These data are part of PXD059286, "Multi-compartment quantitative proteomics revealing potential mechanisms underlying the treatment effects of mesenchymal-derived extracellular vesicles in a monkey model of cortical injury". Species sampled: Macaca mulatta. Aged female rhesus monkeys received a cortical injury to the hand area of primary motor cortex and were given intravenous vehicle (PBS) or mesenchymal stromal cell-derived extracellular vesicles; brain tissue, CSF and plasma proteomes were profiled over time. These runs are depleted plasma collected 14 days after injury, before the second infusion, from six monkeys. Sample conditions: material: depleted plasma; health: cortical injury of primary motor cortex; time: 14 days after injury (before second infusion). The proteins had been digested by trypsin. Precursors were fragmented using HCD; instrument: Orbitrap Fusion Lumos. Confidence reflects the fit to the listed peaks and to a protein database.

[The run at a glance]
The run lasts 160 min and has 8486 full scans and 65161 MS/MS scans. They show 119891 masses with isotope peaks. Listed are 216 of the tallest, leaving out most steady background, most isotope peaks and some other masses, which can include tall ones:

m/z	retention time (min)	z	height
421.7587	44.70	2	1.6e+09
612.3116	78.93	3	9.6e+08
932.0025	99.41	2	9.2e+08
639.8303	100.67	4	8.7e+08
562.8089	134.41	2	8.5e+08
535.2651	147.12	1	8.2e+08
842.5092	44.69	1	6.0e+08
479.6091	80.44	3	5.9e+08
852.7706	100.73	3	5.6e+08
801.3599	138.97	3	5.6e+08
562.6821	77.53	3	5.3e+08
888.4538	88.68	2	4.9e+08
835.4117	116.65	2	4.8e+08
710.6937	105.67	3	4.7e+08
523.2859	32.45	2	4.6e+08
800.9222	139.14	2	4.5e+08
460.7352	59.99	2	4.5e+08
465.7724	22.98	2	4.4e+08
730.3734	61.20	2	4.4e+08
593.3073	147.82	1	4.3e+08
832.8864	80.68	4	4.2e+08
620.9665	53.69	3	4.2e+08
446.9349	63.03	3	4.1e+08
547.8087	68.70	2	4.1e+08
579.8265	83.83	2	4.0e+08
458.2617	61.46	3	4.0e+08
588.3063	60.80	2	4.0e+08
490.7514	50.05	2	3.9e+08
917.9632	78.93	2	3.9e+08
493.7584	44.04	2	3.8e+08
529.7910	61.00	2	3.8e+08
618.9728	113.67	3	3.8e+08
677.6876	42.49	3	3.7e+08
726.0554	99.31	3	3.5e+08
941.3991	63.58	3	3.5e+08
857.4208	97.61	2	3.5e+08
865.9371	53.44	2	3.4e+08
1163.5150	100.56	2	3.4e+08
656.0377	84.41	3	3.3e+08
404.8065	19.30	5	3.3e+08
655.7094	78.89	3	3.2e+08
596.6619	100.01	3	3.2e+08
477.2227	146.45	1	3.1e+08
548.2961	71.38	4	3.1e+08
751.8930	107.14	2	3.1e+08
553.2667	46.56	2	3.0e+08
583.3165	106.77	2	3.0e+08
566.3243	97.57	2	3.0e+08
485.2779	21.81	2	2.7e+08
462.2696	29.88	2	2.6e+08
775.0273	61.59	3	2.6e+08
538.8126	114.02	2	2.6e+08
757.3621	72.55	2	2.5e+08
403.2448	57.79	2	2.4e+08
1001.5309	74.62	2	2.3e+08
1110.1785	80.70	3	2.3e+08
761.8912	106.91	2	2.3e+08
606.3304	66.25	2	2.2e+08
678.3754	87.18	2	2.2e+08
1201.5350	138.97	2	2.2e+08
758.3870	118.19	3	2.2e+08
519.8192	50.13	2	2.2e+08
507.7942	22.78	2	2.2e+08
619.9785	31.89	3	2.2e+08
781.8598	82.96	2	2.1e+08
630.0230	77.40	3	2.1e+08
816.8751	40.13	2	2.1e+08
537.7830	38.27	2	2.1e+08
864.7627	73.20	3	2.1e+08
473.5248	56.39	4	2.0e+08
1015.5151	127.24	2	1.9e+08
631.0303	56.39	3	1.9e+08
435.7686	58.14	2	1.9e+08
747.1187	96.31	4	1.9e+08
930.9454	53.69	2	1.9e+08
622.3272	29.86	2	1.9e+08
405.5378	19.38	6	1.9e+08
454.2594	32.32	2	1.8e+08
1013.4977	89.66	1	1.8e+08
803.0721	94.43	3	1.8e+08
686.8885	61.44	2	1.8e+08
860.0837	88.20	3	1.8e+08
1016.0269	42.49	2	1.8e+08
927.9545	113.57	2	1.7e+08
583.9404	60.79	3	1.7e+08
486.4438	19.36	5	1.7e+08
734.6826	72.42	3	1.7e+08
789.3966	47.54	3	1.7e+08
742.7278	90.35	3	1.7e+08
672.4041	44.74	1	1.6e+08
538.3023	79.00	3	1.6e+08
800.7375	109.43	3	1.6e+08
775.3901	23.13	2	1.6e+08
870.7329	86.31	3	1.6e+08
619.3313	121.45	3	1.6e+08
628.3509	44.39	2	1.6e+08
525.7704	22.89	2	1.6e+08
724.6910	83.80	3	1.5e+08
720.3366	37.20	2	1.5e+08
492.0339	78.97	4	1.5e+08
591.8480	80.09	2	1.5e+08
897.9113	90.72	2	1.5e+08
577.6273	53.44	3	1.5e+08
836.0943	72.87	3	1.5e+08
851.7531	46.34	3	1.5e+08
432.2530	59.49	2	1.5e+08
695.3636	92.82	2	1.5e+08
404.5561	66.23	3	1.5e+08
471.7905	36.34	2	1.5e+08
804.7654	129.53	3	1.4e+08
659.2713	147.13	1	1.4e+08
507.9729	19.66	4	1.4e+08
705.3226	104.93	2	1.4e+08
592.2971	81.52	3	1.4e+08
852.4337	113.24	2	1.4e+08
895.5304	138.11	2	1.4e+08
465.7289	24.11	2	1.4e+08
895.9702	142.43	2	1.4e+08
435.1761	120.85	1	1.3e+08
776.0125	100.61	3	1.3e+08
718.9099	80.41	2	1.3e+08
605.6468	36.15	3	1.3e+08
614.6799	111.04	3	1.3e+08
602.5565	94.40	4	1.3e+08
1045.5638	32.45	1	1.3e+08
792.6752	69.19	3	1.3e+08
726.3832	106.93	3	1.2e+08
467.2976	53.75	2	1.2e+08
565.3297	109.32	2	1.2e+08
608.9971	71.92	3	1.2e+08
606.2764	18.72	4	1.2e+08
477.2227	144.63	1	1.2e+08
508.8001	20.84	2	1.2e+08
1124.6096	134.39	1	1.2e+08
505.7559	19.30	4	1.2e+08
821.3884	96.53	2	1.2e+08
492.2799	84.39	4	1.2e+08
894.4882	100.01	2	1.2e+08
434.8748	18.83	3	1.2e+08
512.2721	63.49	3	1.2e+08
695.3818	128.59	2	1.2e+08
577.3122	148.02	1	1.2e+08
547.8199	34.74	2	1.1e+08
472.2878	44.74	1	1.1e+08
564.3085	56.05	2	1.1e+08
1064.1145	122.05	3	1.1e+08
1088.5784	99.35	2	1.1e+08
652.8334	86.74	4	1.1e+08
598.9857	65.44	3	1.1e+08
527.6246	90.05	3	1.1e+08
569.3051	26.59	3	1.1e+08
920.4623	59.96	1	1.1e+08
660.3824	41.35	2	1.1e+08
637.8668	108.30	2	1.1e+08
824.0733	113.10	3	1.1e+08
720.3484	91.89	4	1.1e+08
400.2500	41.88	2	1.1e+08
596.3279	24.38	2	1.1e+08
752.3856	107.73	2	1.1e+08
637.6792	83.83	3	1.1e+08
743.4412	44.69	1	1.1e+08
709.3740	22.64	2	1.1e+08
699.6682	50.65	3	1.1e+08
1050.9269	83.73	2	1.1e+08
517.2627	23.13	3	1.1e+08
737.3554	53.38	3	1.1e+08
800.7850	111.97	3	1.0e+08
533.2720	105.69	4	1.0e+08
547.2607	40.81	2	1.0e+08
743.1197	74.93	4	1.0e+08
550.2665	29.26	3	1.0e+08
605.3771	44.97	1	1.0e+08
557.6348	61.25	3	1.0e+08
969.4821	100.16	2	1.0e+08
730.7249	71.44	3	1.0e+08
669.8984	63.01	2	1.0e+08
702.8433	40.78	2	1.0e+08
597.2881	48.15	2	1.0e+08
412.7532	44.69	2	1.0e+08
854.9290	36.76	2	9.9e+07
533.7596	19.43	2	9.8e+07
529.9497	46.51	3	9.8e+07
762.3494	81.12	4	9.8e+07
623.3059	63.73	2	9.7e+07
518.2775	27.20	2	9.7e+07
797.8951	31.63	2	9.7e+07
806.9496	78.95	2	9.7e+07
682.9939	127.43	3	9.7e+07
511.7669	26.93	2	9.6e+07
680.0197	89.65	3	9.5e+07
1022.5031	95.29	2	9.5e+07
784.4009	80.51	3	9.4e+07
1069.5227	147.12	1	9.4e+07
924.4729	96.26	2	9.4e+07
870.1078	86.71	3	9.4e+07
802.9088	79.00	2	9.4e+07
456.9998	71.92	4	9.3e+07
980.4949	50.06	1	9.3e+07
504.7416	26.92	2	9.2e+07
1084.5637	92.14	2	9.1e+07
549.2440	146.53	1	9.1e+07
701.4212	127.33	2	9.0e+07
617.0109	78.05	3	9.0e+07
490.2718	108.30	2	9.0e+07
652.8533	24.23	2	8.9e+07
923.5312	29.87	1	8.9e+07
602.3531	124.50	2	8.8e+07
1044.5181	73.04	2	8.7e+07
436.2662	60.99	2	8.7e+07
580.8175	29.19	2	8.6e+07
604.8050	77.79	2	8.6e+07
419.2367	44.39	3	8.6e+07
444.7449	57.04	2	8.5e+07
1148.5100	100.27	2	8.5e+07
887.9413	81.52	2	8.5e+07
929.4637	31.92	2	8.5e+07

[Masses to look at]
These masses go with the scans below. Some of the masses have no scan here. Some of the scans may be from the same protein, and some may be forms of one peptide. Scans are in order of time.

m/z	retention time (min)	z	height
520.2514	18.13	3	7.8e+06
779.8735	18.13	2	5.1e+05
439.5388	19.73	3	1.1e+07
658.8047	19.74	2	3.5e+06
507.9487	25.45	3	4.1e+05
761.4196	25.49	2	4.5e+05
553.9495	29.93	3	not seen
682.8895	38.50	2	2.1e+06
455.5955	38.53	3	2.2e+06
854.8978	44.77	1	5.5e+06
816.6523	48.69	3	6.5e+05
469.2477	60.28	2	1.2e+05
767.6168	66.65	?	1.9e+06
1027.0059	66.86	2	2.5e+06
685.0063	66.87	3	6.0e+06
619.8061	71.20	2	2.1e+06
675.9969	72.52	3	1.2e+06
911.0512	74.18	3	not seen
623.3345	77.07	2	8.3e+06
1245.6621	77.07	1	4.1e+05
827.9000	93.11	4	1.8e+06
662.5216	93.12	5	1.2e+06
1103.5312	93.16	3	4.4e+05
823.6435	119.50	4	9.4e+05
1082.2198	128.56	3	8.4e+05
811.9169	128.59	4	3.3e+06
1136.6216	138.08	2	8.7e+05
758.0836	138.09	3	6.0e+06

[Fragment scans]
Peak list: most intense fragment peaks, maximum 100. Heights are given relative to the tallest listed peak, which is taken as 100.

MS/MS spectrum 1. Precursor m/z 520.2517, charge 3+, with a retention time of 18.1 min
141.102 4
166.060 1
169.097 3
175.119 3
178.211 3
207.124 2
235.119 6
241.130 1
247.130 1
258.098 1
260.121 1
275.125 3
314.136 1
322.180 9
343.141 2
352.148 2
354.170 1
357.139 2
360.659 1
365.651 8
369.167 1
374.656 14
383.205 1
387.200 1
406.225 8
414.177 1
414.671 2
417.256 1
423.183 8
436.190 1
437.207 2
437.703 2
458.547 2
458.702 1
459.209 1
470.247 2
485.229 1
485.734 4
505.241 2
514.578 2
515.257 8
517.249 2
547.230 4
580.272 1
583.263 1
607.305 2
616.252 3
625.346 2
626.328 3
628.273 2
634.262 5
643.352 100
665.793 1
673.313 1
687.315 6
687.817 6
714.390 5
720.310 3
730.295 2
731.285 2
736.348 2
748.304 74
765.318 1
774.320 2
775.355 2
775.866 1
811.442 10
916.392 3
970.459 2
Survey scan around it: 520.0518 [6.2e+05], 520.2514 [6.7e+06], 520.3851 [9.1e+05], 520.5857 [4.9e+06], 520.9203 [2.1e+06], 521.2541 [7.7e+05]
Putative IDs:
* TREC(cam)SNPAPERGGK 0.99
Ions assigned:
417.256 y4
643.352 y6
322.180 y6^2
714.390 y7
811.442 y8
406.225 y8^2
387.200 b3
547.230 b4
634.262 b5
748.304 b6
374.656 b6^2
423.183 b7^2
916.392 b8
458.702 b8^2
625.346 y6-H2O
626.328 y6-NH3
241.130 b2-NH3
616.252 b5-H2O
730.295 b6-H2O
731.285 b6-NH3
365.651 b6-H2O^2
414.177 b7-H2O^2
414.671 b7-NH3^2
720.310 a6
514.578 precursor-NH3^3
141.102 PA-CO internal
169.097 PA internal
383.205 PER internal

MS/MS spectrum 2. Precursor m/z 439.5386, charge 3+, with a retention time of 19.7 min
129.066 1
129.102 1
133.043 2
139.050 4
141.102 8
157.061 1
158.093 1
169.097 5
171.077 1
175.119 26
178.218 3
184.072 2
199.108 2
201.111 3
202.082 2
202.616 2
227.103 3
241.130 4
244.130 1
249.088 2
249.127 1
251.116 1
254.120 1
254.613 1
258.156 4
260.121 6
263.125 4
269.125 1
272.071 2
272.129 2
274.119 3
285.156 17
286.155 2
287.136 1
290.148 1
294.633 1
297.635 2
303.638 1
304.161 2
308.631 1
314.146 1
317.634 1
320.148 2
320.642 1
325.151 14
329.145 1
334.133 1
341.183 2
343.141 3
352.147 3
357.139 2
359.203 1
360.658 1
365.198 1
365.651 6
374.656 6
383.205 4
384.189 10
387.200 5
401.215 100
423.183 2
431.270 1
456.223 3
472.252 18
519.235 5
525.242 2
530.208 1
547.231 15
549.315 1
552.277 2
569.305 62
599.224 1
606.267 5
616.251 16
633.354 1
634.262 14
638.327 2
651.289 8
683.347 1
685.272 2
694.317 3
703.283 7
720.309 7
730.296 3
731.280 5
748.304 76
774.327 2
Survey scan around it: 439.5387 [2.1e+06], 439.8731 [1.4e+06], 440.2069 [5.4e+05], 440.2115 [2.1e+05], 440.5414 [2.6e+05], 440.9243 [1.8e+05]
Compared with scan 1, the neutral mass is about 242.14 Da lighter. The peaks in common include that scan's b3, b4, b5, b6, b6^2 and b7^2. Moved by the same mass, divided by the ion's charge: that scan's y4 to 175.119 (y1 here), y6 to 401.215 (y3 here), y6^2 to 201.111 (y3^2 here), y7 to 472.252 (y4 here), y8 to 569.305 (y5 here).
Putative IDs:
* TREC(cam)SNPAPER 0.99
Ions assigned:
175.119 y1
304.161 y2
401.215 y3
201.111 y3^2
472.252 y4
569.305 y5
285.156 y5^2
683.347 y6
258.156 b2
387.200 b3
547.231 b4
274.119 b4^2
634.262 b5
317.634 b5^2
748.304 b6
374.656 b6^2
423.183 b7^2
158.093 y1-NH3
286.155 y2-H2O
287.136 y2-NH3
383.205 y3-H2O
384.189 y3-NH3
552.277 y5-NH3
241.130 b2-NH3
530.208 b4-NH3
616.251 b5-H2O
308.631 b5-H2O^2
730.296 b6-H2O
731.280 b6-NH3
365.651 b6-H2O^2
359.203 a3
519.235 a4
606.267 a5
720.309 a6
141.102 PA-CO internal
169.097 PA internal
184.072 SN-H2O internal
199.108 PE-CO internal
202.082 SN internal
227.103 PE internal
133.043 C(cam) immonium

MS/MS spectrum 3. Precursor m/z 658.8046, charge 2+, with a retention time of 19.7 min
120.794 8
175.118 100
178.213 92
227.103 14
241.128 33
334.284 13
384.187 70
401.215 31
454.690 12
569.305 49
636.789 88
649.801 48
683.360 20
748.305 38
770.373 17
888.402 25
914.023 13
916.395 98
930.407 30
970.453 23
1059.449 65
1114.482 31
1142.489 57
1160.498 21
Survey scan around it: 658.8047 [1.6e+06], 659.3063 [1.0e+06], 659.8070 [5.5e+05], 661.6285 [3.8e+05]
The same neutral mass as scan 2, at another charge and at about the same time. Shared peaks include that scan's b6, y1, y3 and y5.
Putative IDs:
* TREC(cam)SNPAPER 0.99
Ions assigned:
175.118 y1
401.215 y3
569.305 y5
770.373 y7
930.407 y8
1059.449 y9
748.305 b6
916.395 b8
1142.489 b10
384.187 y3-NH3
241.128 b2-NH3
888.402 a8
649.801 precursor-H2O^2
227.103 PE internal

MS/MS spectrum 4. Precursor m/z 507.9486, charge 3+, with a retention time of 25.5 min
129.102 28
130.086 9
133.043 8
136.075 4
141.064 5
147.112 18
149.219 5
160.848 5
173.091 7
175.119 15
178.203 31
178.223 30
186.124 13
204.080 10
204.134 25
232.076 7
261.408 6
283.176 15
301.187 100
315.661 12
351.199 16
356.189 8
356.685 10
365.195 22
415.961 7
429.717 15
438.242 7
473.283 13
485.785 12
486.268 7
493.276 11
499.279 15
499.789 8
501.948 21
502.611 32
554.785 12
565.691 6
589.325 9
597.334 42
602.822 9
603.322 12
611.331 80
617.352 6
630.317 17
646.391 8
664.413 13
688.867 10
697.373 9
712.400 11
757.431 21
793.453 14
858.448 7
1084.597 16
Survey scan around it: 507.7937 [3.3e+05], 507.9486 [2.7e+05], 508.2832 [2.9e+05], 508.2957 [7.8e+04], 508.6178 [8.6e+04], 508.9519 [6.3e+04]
Putative IDs:
* C(cam)ANRKVEILHPGK 0.99
Ions assigned:
147.112 y1
204.134 y2
301.187 y3
438.242 y4
664.413 y6
793.453 y7
232.076 b2
630.317 b5
315.661 b5^2
365.195 b6^2
429.717 b7^2
486.268 b8^2
1084.597 b9
611.331 b10^2
129.102 y1-H2O
130.086 y1-NH3
186.124 y2-H2O
283.176 y3-H2O
356.189 b6-H2O^2
356.685 b6-NH3^2
602.822 b10-NH3^2
133.043 a1
204.080 a2
501.948 precursor-H2O^3
493.276 EILH internal
603.322 b10-NH3^2 13C

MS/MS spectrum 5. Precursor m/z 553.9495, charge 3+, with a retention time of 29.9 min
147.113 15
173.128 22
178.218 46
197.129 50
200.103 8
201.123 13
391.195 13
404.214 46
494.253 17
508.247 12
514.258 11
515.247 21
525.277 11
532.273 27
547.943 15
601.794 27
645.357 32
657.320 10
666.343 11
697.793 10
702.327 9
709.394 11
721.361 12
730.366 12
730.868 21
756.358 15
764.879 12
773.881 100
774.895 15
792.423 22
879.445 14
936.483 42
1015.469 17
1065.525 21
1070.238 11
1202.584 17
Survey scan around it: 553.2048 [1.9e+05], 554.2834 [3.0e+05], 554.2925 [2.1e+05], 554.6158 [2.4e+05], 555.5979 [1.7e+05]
Putative IDs:
* LSEKHEGSFLQGAEK 0.99
Ions assigned:
147.113 y1
404.214 y4
532.273 y5
645.357 y6
792.423 y7
879.445 y8
936.483 y9
1065.525 y10
1202.584 y11
601.794 y11^2
730.366 y13^2
773.881 y14^2
201.123 b2
391.195 b7^2
1015.469 b9
508.247 b9^2
657.320 b12^2
514.258 y5-H2O
515.247 y5-NH3
721.361 y13-H2O^2
764.879 y14-H2O^2
173.128 a2
547.943 precursor-H2O^3
730.868 y13^2 13C

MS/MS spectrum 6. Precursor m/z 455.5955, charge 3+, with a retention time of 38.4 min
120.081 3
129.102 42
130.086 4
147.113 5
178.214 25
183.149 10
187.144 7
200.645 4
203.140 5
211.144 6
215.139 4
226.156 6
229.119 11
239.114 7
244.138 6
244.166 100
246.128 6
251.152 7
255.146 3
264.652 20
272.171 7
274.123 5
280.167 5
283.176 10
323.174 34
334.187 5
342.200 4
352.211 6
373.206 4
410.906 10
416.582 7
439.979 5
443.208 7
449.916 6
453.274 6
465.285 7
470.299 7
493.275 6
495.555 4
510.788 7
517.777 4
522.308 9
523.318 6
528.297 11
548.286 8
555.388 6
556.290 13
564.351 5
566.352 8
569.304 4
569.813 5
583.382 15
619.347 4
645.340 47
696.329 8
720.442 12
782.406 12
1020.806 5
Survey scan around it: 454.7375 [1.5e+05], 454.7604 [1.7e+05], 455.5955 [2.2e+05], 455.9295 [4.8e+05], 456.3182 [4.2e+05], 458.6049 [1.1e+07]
Putative IDs:
* KVEILHPGKC(cam)LA 0.99
Ions assigned:
203.140 y2
548.286 y5
645.340 y6
323.174 y6^2
782.406 y7
569.304 y10^2
470.299 b4
583.382 b5
720.442 b6
211.144 b2-NH3
453.274 b4-NH3
566.352 b5-NH3
352.211 b6-NH3^2
555.388 a5
449.916 precursor-NH3^3
283.176 PGK internal
342.200 VEI internal
443.208 PGKC(cam) internal
493.275 EILH internal
556.290 PGKC(cam)L internal

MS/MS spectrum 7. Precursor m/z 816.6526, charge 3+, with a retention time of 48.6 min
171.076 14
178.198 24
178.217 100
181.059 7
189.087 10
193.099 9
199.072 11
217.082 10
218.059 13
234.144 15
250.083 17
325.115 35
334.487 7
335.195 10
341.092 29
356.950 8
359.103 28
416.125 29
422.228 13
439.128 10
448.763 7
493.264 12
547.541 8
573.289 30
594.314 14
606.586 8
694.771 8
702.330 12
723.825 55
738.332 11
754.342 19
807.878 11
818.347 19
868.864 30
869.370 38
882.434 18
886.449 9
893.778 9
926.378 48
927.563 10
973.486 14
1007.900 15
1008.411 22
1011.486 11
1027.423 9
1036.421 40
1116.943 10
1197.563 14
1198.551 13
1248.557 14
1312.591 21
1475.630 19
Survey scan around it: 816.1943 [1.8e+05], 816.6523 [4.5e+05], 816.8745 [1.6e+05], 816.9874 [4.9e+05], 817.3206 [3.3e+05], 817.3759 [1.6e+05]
Putative IDs:
* ESC(cam)GYDTC(cam)YDWEKC(cam)TASTSK 0.99
Ions assigned:
234.144 y2
335.195 y3
422.228 y4
493.264 y5
594.314 y6
754.342 y7
882.434 y8
1011.486 y9
1197.563 y10
1312.591 y11
1475.630 y12
738.332 y12^2
818.347 y13^2
868.864 y14^2
926.378 y15^2
1007.900 y16^2
1036.421 y17^2
217.082 b2
1027.423 y17-H2O^2
199.072 b2-H2O
359.103 b3-H2O
416.125 b4-H2O
189.087 a2
218.059 C(cam)G internal
439.128 C(cam)YD internal
869.370 y14^2 13C

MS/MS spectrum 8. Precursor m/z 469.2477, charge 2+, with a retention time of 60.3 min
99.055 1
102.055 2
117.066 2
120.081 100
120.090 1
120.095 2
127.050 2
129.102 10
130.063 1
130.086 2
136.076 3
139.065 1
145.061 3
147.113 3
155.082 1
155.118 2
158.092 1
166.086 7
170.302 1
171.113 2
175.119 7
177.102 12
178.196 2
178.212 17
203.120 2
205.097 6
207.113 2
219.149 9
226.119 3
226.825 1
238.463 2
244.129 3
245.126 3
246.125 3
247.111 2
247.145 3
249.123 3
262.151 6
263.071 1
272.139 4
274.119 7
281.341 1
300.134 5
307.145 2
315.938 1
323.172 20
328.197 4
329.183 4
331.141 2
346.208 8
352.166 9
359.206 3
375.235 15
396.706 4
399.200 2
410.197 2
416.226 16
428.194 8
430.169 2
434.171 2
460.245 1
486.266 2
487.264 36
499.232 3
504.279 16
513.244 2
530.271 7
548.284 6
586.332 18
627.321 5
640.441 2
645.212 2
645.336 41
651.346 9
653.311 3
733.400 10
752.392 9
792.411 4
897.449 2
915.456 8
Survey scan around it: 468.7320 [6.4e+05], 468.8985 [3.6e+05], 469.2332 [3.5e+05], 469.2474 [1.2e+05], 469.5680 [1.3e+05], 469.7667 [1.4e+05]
Putative IDs:
* GFFVAGPSR 0.99
Ions assigned:
175.119 y1
262.151 y2
359.206 y3
416.226 y4
487.264 y5
586.332 y6
733.400 y7
205.097 b2
352.166 b3
158.092 y1-NH3
245.126 y2-NH3
399.200 y4-NH3
177.102 a2
460.245 precursor-H2O^2
155.082 GP internal
171.113 VA internal
219.149 FV-CO internal
226.119 AGP internal
247.145 FV internal
120.081 F immonium

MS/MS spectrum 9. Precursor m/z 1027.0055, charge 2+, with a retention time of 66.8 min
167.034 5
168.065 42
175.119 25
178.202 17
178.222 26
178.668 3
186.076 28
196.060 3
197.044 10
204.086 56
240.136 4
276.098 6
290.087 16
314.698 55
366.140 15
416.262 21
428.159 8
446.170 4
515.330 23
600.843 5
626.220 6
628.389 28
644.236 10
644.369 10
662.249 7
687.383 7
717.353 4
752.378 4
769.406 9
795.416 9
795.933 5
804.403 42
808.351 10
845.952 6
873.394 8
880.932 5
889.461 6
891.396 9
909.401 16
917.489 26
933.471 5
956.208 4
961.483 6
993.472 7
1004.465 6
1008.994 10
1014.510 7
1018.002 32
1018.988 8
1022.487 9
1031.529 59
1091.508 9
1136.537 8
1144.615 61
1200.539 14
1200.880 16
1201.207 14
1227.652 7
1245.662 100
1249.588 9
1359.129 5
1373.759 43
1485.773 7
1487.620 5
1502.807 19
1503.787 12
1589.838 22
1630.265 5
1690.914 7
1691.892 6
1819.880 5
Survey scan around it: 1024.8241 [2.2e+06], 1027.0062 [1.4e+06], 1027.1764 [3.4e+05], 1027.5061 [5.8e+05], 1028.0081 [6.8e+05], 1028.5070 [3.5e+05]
Putative IDs:
* MGSSTSEKTLNIC(cam)EVGAIR 0.99
Ions assigned:
175.119 y1
416.262 y4
515.330 y5
644.369 y6
804.403 y7
917.489 y8
1031.529 y9
1144.615 y10
1245.662 y11
1373.759 y12
687.383 y12^2
1502.807 y13
1589.838 y14
795.416 y14^2
845.952 y15^2
889.461 y16^2
961.483 y18^2
276.098 b3
808.351 b8
909.401 b9
1022.487 b10
1136.537 b11
1249.588 b12
1014.510 y9-NH3
1227.652 y11-H2O
1485.773 y13-NH3
880.932 y16-NH3^2
446.170 b5-H2O
662.249 b7-H2O
891.396 b9-H2O
1004.465 b10-H2O
1018.002 precursor-H2O^2

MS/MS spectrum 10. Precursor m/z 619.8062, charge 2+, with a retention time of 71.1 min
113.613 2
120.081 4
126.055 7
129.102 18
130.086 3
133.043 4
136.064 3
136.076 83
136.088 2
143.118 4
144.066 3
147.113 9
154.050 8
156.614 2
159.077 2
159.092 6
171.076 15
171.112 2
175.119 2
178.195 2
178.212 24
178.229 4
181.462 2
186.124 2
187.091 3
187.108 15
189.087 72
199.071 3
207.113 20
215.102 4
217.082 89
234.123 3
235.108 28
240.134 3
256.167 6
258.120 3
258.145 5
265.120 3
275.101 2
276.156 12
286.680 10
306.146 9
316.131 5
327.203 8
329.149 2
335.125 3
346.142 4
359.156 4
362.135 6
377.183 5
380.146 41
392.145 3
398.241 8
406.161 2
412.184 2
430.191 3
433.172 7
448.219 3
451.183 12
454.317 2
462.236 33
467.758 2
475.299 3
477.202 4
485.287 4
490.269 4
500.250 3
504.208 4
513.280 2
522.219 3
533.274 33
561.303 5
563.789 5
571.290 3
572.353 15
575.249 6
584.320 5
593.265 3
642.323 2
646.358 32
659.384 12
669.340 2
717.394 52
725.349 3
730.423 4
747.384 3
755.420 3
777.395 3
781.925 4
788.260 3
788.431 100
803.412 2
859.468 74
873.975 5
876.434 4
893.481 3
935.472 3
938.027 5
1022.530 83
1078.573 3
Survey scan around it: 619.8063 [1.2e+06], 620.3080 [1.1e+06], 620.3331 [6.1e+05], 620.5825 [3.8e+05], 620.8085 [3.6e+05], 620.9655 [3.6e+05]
Putative IDs:
* SEYAAALAWEK 0.99
Ions assigned:
147.113 y1
276.156 y2
462.236 y3
533.274 y4
646.358 y5
717.394 y6
788.431 y7
859.468 y8
1022.530 y9
217.082 b2
380.146 b3
451.183 b4
522.219 b5
129.102 y1-H2O
130.086 y1-NH3
258.145 y2-H2O
199.071 b2-H2O
362.135 b3-H2O
433.172 b4-H2O
504.208 b5-H2O
575.249 b6-H2O
189.087 a2
207.113 YA-CO internal
235.108 YA internal
256.167 AAL internal
306.146 YAA internal
316.131 WE internal
327.203 AAAL internal
377.183 YAAA internal
500.250 LAWE internal
136.076 Y immonium
159.092 W immonium

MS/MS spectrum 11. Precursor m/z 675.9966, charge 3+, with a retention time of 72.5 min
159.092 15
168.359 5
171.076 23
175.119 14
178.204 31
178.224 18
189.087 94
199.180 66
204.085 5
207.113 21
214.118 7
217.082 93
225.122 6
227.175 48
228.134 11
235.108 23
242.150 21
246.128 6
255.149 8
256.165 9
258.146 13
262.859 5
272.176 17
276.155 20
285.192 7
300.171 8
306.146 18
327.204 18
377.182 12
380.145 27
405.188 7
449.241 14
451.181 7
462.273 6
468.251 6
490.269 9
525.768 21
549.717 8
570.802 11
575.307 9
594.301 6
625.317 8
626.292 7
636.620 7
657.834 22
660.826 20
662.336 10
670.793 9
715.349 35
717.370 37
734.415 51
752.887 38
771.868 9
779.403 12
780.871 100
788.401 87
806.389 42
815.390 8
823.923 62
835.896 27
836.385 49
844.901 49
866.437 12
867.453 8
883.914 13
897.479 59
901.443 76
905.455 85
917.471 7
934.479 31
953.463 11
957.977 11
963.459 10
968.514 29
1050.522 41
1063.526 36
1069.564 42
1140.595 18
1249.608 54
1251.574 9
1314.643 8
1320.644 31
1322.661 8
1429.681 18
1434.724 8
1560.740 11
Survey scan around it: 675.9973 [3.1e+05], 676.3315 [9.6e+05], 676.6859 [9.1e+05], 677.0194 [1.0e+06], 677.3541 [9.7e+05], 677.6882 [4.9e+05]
Relative to scan 10, the neutral mass is about 787.37 Da heavier. Recurring here: scan 10's b2, b3, b4 and y2. Moved by the same mass: that scan's y1 to 934.479 (y9 here), y3 to 1249.608 (y11 here), y4 to 1320.644 (y12 here).
Putative IDs:
* SEYAAALAWEKGSSGLEEK 0.99
Ions assigned:
276.155 y2
575.307 y5
662.336 y6
806.389 y8
934.479 y9
1063.526 y10
1249.608 y11
1320.644 y12
660.826 y12^2
717.370 y13^2
752.887 y14^2
788.401 y15^2
823.923 y16^2
905.455 y17^2
217.082 b2
380.145 b3
451.181 b4
963.459 b9
258.146 y2-H2O
779.403 y15-H2O^2
189.087 a2
207.113 YA-CO internal
214.118 AAA internal
235.108 YA internal
256.165 AAL internal
306.146 YAA internal
327.204 AAAL internal
377.182 YAAA internal
159.092 W immonium
Likely interfering peptide: LLLQMDSSATAYGSTVSKR, 3+, precursor 676.69. Ions: y1 175.119, b2 227.175, y7 734.415, y8 897.479, y9 968.514, y10 1069.564, y11 1140.595, y15 1560.740

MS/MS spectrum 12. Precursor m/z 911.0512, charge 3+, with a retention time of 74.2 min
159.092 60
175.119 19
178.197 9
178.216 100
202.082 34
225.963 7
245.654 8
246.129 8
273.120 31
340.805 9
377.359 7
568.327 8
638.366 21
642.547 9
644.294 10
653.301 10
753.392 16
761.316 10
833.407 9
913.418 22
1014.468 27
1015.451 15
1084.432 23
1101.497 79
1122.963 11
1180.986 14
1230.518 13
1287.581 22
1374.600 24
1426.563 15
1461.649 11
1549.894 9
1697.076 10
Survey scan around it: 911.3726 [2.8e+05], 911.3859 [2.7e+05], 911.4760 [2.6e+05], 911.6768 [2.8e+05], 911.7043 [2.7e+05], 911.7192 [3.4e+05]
Putative IDs:
* SNAVDGHWGC(cam)WSSWSTC(cam)DATYKR 0.99
Ions assigned:
175.119 y1
638.366 y5
753.392 y6
913.418 y7
1014.468 y8
1101.497 y9
1287.581 y10
644.294 y10^2
1374.600 y11
1461.649 y12
1122.963 y18^2
202.082 b2
273.120 b3
1084.432 b10
1426.563 b13-H2O
159.092 W immonium

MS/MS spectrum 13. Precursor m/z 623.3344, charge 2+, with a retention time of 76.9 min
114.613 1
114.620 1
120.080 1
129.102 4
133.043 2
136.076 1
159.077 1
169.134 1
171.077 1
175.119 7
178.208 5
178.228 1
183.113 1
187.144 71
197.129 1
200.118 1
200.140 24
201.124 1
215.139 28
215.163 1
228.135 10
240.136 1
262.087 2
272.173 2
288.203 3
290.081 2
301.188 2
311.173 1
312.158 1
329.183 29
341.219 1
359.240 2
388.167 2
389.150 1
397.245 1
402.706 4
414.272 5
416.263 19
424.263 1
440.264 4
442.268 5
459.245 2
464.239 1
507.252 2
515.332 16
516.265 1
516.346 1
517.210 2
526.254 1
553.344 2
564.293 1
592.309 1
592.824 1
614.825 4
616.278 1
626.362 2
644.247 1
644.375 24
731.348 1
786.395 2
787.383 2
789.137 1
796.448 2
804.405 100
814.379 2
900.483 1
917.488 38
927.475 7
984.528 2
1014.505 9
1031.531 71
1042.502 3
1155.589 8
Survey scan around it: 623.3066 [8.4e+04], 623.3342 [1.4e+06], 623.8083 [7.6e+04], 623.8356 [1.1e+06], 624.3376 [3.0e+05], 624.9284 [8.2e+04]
Relative to scan 9, this peptide measures about 807.34 Da lighter. Recurring here: scan 9's y1, y4, y5, y6, y7, y8 and y9. Moved by the same mass: scan 9's b10 to 215.139 (b2 here).
Putative IDs:
* TLNIC(cam)EVGAIR 0.99
Ions assigned:
175.119 y1
288.203 y2
359.240 y3
416.263 y4
515.332 y5
644.375 y6
804.405 y7
402.706 y7^2
917.488 y8
459.245 y8^2
1031.531 y9
516.265 y9^2
215.139 b2
329.183 b3
442.268 b4
731.348 b6
626.362 y6-H2O
786.395 y7-H2O
787.383 y7-NH3
1014.505 y9-NH3
564.293 y10-NH3^2
197.129 b2-H2O
311.173 b3-H2O
312.158 b3-NH3
187.144 a2
301.188 a3
414.272 a4
614.825 precursor-NH3^2
200.140 LN-CO internal
228.135 LN internal
262.087 C(cam)E-CO internal
290.081 C(cam)E internal
341.219 LNI internal
388.167 NIC(cam) internal
389.150 C(cam)EV internal
517.210 NIC(cam)E internal
133.043 C(cam) immonium

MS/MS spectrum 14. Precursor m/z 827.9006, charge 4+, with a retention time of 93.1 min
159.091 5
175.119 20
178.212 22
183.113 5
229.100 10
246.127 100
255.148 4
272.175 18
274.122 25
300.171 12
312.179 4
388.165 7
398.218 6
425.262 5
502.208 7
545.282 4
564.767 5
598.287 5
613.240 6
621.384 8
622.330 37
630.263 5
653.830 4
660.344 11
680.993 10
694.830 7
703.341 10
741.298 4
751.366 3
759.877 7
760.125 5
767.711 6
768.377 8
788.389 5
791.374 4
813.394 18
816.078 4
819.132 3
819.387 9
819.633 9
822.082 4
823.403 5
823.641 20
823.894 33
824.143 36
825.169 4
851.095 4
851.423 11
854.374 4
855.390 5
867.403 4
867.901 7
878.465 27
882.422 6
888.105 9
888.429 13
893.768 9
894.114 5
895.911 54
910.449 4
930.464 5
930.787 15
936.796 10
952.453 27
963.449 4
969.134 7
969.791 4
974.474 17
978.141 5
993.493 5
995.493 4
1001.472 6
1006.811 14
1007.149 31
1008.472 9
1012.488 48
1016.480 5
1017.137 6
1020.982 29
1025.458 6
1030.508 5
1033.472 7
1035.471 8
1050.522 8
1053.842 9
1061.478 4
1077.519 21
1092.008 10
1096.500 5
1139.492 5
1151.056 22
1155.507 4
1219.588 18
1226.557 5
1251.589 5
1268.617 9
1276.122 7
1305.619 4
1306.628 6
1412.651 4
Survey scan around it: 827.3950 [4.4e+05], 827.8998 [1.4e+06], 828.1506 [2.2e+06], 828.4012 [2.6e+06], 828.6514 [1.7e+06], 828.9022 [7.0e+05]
Putative IDs:
* C(cam)LNNQQLHFLHIGSC(cam)QDGRQLEWGLER 0.99
Ions assigned:
175.119 y1
660.344 y5
622.330 y10^2
823.894 y13^2
867.403 y14^2
895.911 y15^2
952.453 y16^2
1020.982 y17^2
680.993 y17^3
1077.519 y18^2
1151.056 y19^2
767.711 y19^3
1219.588 y20^2
813.394 y20^3
1276.122 y21^2
851.095 y21^3
893.768 y22^3
974.474 y24^3
1012.488 y25^3
274.122 b2
388.165 b3
502.208 b4
630.263 b5
1008.472 b8
1268.617 b10
703.341 b11^2
759.877 b12^2
788.389 b13^2
1033.472 b17^2
613.240 b5-NH3
741.298 b6-NH3
854.374 b7-NH3
1251.589 b10-NH3
694.830 b11-NH3^2
751.366 b12-NH3^2
246.127 a2
823.403 precursor-H2O^4
823.641 precursor-NH3^4
398.218 LHF internal
159.091 W immonium
851.423 y21^3 13C
867.901 y14^2 13C
Likely interfering peptide: WLLSQQQADGSFQDPC(cam)PVIHR, 3+, precursor 828.07. Ions: b2 300.171, y2 312.179, y3 425.262, y5 621.384, y7 878.465, y8 993.493

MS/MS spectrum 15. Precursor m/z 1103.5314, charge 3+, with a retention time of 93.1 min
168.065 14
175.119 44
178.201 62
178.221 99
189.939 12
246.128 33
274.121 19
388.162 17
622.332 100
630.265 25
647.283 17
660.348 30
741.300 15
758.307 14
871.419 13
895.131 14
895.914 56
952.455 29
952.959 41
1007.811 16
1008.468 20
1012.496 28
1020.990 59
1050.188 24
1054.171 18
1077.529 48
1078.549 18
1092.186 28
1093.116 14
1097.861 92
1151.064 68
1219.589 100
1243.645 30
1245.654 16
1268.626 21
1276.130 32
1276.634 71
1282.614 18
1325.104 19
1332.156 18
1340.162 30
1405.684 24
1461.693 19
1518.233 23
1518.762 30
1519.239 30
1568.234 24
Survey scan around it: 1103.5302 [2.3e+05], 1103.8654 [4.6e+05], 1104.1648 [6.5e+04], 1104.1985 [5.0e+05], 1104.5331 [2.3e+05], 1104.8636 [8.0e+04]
Same neutral mass as scan 14, in a different charge state and at about the same time. Shared peaks include scan 14's y15^2, y16^2, y17^2, y18^2, y19^2, y20^2, y21^2 and y25^3.
Putative IDs:
* C(cam)LNNQQLHFLHIGSC(cam)QDGRQLEWGLER 0.99
Ions assigned:
175.119 y1
660.348 y5
1243.645 y10
622.332 y10^2
895.914 y15^2
952.455 y16^2
1020.990 y17^2
1077.529 y18^2
1151.064 y19^2
1219.589 y20^2
1276.130 y21^2
1340.162 y22^2
1518.233 y25^2
1012.496 y25^3
1050.188 y26^3
274.121 b2
388.162 b3
630.265 b5
871.419 b7
1008.468 b8
1268.626 b10
1405.684 b11
1518.762 b12
741.300 b6-NH3
246.128 a2
1097.861 precursor-NH3^3
952.959 y16^2 13C
1276.634 y21^2 13C

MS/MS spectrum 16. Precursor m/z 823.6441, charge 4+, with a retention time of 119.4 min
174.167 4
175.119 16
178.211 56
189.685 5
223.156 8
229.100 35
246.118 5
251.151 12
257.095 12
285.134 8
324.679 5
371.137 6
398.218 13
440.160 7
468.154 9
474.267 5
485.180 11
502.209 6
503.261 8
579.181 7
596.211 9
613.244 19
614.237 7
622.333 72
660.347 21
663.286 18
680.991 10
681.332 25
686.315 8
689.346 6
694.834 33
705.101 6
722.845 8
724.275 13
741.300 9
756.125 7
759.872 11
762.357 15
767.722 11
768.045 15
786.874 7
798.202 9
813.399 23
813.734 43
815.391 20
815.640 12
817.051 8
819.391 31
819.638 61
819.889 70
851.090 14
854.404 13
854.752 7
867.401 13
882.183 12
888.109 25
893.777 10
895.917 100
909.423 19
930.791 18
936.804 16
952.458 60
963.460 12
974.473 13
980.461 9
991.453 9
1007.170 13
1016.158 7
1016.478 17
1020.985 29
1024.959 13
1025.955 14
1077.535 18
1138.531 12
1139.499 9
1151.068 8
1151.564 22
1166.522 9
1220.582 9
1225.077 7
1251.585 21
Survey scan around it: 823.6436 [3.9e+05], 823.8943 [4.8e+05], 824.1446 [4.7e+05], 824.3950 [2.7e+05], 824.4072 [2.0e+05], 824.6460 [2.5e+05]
Against scan 15, the neutral mass is about 17.03 Da lighter. Recurring here: that scan's y1, y5, y10^2, y15^2, y16^2, y17^2, y18^2 and y19^2. Moved by the same mass: scan 15's b2 to 257.095, b3 to 371.137, b5 to 613.244, b8 to 991.453, b10 to 1251.585.
Putative IDs:
* C(pyrocam)LNNQQLHFLHIGSC(cam)QDGRQLEWGLER 0.75
Ions assigned:
175.119 y1
474.267 y4
660.347 y5
622.333 y10^2
867.401 y14^2
895.917 y15^2
952.458 y16^2
1020.985 y17^2
680.991 y17^3
1077.535 y18^2
1151.068 y19^2
767.722 y19^3
813.399 y20^3
851.090 y21^3
893.777 y22^3
974.473 y24^3
257.095 b2
371.137 b3
485.180 b4
613.244 b5
741.300 b6
991.453 b8
1138.531 b9
1251.585 b10
694.834 b11^2
1024.959 b17^2
815.391 y13-NH3^2
468.154 b4-NH3
596.211 b5-NH3
724.275 b6-NH3
686.315 b11-NH3^2
229.100 a2
819.391 precursor-NH3^4
223.156 LH-CO internal
251.151 LH internal
285.134 HF internal
398.218 LHF internal
813.734 y20^3 13C
819.638 precursor-NH3^4 13C
819.889 precursor-NH3^4 13C2
1151.564 y19^2 13C

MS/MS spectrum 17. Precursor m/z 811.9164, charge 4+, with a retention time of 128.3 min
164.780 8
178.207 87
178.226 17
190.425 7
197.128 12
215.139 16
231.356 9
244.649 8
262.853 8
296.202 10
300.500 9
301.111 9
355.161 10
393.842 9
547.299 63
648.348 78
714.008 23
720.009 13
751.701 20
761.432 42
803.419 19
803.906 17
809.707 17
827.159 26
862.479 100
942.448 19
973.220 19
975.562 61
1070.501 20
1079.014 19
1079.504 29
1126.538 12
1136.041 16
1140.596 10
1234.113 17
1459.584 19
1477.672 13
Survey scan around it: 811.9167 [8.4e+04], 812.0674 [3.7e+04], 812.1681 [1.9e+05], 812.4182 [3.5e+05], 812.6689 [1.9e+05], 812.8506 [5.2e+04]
Putative IDs:
* QGDVEC(cam)QRTEC(cam)IKPVVQEILTITPFQR 0.90
Ions assigned:
547.299 y4
648.348 y5
761.432 y6
862.479 y7
975.562 y8
301.111 b3
1079.014 b18^2
1459.584 b12-NH3
1070.501 b18-NH3^2
1126.538 b19-H2O^2
1234.113 b21-NH3^2
197.128 PV internal
215.139 LT internal

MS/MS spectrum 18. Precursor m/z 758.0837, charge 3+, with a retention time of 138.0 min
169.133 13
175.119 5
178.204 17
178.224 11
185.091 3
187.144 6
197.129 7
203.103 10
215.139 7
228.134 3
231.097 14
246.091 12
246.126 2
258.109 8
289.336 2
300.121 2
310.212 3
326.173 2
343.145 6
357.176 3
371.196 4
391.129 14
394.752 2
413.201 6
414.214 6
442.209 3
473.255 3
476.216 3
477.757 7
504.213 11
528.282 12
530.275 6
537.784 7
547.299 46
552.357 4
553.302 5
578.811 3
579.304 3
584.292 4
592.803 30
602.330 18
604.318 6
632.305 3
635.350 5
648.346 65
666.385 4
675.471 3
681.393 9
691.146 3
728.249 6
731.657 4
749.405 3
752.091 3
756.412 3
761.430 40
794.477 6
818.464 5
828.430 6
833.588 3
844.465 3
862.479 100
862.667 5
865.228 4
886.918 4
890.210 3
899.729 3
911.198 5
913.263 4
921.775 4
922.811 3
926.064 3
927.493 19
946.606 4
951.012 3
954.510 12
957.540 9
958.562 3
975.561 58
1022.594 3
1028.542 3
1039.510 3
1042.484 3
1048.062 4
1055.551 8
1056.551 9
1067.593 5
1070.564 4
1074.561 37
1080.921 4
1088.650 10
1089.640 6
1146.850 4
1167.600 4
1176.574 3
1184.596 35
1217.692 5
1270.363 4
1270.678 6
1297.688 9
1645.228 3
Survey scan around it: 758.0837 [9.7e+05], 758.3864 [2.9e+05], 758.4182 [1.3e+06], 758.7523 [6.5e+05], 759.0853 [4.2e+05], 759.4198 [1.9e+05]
Compared with scan 17, this peptide measures about 972.41 Da lighter. Shared peaks include scan 17's y4, y5, y6, y7 and y8. Shifted by that mass, divided by the ion's charge: scan 17's b18^2 to 592.803 (b10^2 here).
Putative IDs:
* TEC(cam)IKPVVQEILTITPFQR 0.99
Ions assigned:
175.119 y1
547.299 y4
648.346 y5
761.430 y6
862.479 y7
975.561 y8
1088.650 y9
1217.692 y10
231.097 b2
391.129 b3
504.213 b4
632.305 b5
828.430 b7
927.493 b8
1055.551 b9
528.282 b9^2
1184.596 b10
592.803 b10^2
1297.688 b11
756.412 b13^2
530.275 y4-NH3
844.465 y7-H2O
584.292 b10-NH3^2
203.103 a2
476.216 a4
169.133 PV-CO internal
187.144 LT-CO internal
197.129 PV internal
215.139 LT internal
228.134 VQ internal
258.109 QE internal
357.176 VQE internal
553.302 PVVQE internal
666.385 PVVQEI internal
1056.551 b9 13C

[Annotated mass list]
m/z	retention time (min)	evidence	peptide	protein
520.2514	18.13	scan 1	TREC(cam)SNPAPERGGK	Complement component C6 (F7HG52)
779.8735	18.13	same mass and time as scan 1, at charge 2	TREC(cam)SNPAPERGGK	Complement component C6 (F7HG52)
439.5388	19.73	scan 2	TREC(cam)SNPAPER	Complement component C6 (F7HG52)
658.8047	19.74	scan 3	TREC(cam)SNPAPER	Complement component C6 (F7HG52)
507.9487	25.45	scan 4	C(cam)ANRKVEILHPGK	Complement component C6 (F7HG52)
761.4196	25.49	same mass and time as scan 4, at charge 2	C(cam)ANRKVEILHPGK	Complement component C6 (F7HG52)
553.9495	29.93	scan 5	LSEKHEGSFLQGAEK	Complement component C6 (F7HG52)
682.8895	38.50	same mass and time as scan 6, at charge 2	KVEILHPGKC(cam)LA	Complement component C6 (F7HG52)
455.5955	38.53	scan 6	KVEILHPGKC(cam)LA	Complement component C6 (F7HG52)
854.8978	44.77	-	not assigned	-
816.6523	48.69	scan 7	ESC(cam)GYDTC(cam)YDWEKC(cam)TASTSK	Complement component C6 (F7HG52)
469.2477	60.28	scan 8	GFFVAGPSR	Complement component C6 (F7HG52)
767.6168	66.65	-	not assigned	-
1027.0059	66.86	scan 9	MGSSTSEKTLNIC(cam)EVGAIR	Complement component C6 (F7HG52)
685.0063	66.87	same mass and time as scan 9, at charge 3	MGSSTSEKTLNIC(cam)EVGAIR	Complement component C6 (F7HG52)
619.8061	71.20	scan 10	SEYAAALAWEK	Complement component C6 (F7HG52)
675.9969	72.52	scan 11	SEYAAALAWEKGSSGLEEK	Complement component C6 (F7HG52)
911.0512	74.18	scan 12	SNAVDGHWGC(cam)WSSWSTC(cam)DATYKR	Complement component C6 (F7HG52)
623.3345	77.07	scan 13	TLNIC(cam)EVGAIR	Complement component C6 (F7HG52)
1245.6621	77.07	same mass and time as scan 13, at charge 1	TLNIC(cam)EVGAIR	Complement component C6 (F7HG52)
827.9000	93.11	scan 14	C(cam)LNNQQLHFLHIGSC(cam)QDGRQLEWGLER	Complement component C6 (F7HG52)
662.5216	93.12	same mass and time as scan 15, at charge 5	C(cam)LNNQQLHFLHIGSC(cam)QDGRQLEWGLER	Complement component C6 (F7HG52)
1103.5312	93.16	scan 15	C(cam)LNNQQLHFLHIGSC(cam)QDGRQLEWGLER	Complement component C6 (F7HG52)
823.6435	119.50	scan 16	C(pyrocam)LNNQQLHFLHIGSC(cam)QDGRQLEWGLER (uncertain)	Complement component C6 (F7HG52), if the peptide is right
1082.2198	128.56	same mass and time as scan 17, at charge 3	QGDVEC(cam)QRTEC(cam)IKPVVQEILTITPFQR	Complement component C6 (F7HG52)
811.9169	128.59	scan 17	QGDVEC(cam)QRTEC(cam)IKPVVQEILTITPFQR	Complement component C6 (F7HG52)
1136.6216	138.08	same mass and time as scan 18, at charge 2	TEC(cam)IKPVVQEILTITPFQR	Complement component C6 (F7HG52)
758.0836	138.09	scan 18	TEC(cam)IKPVVQEILTITPFQR	Complement component C6 (F7HG52)

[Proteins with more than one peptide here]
- Scans 1, 2, 3, 4, 5, 6, 7, 8, 9, 10, 11, 12, 13, 14, 15, 17 and 18: 15 peptides of Complement component C6 (C6, F7HG52). These scans cover residues 453-467, 477-495, 589-611, 614-627, 722-748, 763-771, 851-877, 888-907 and 928-962 of its 962 residues. Scan 16 may belong here too.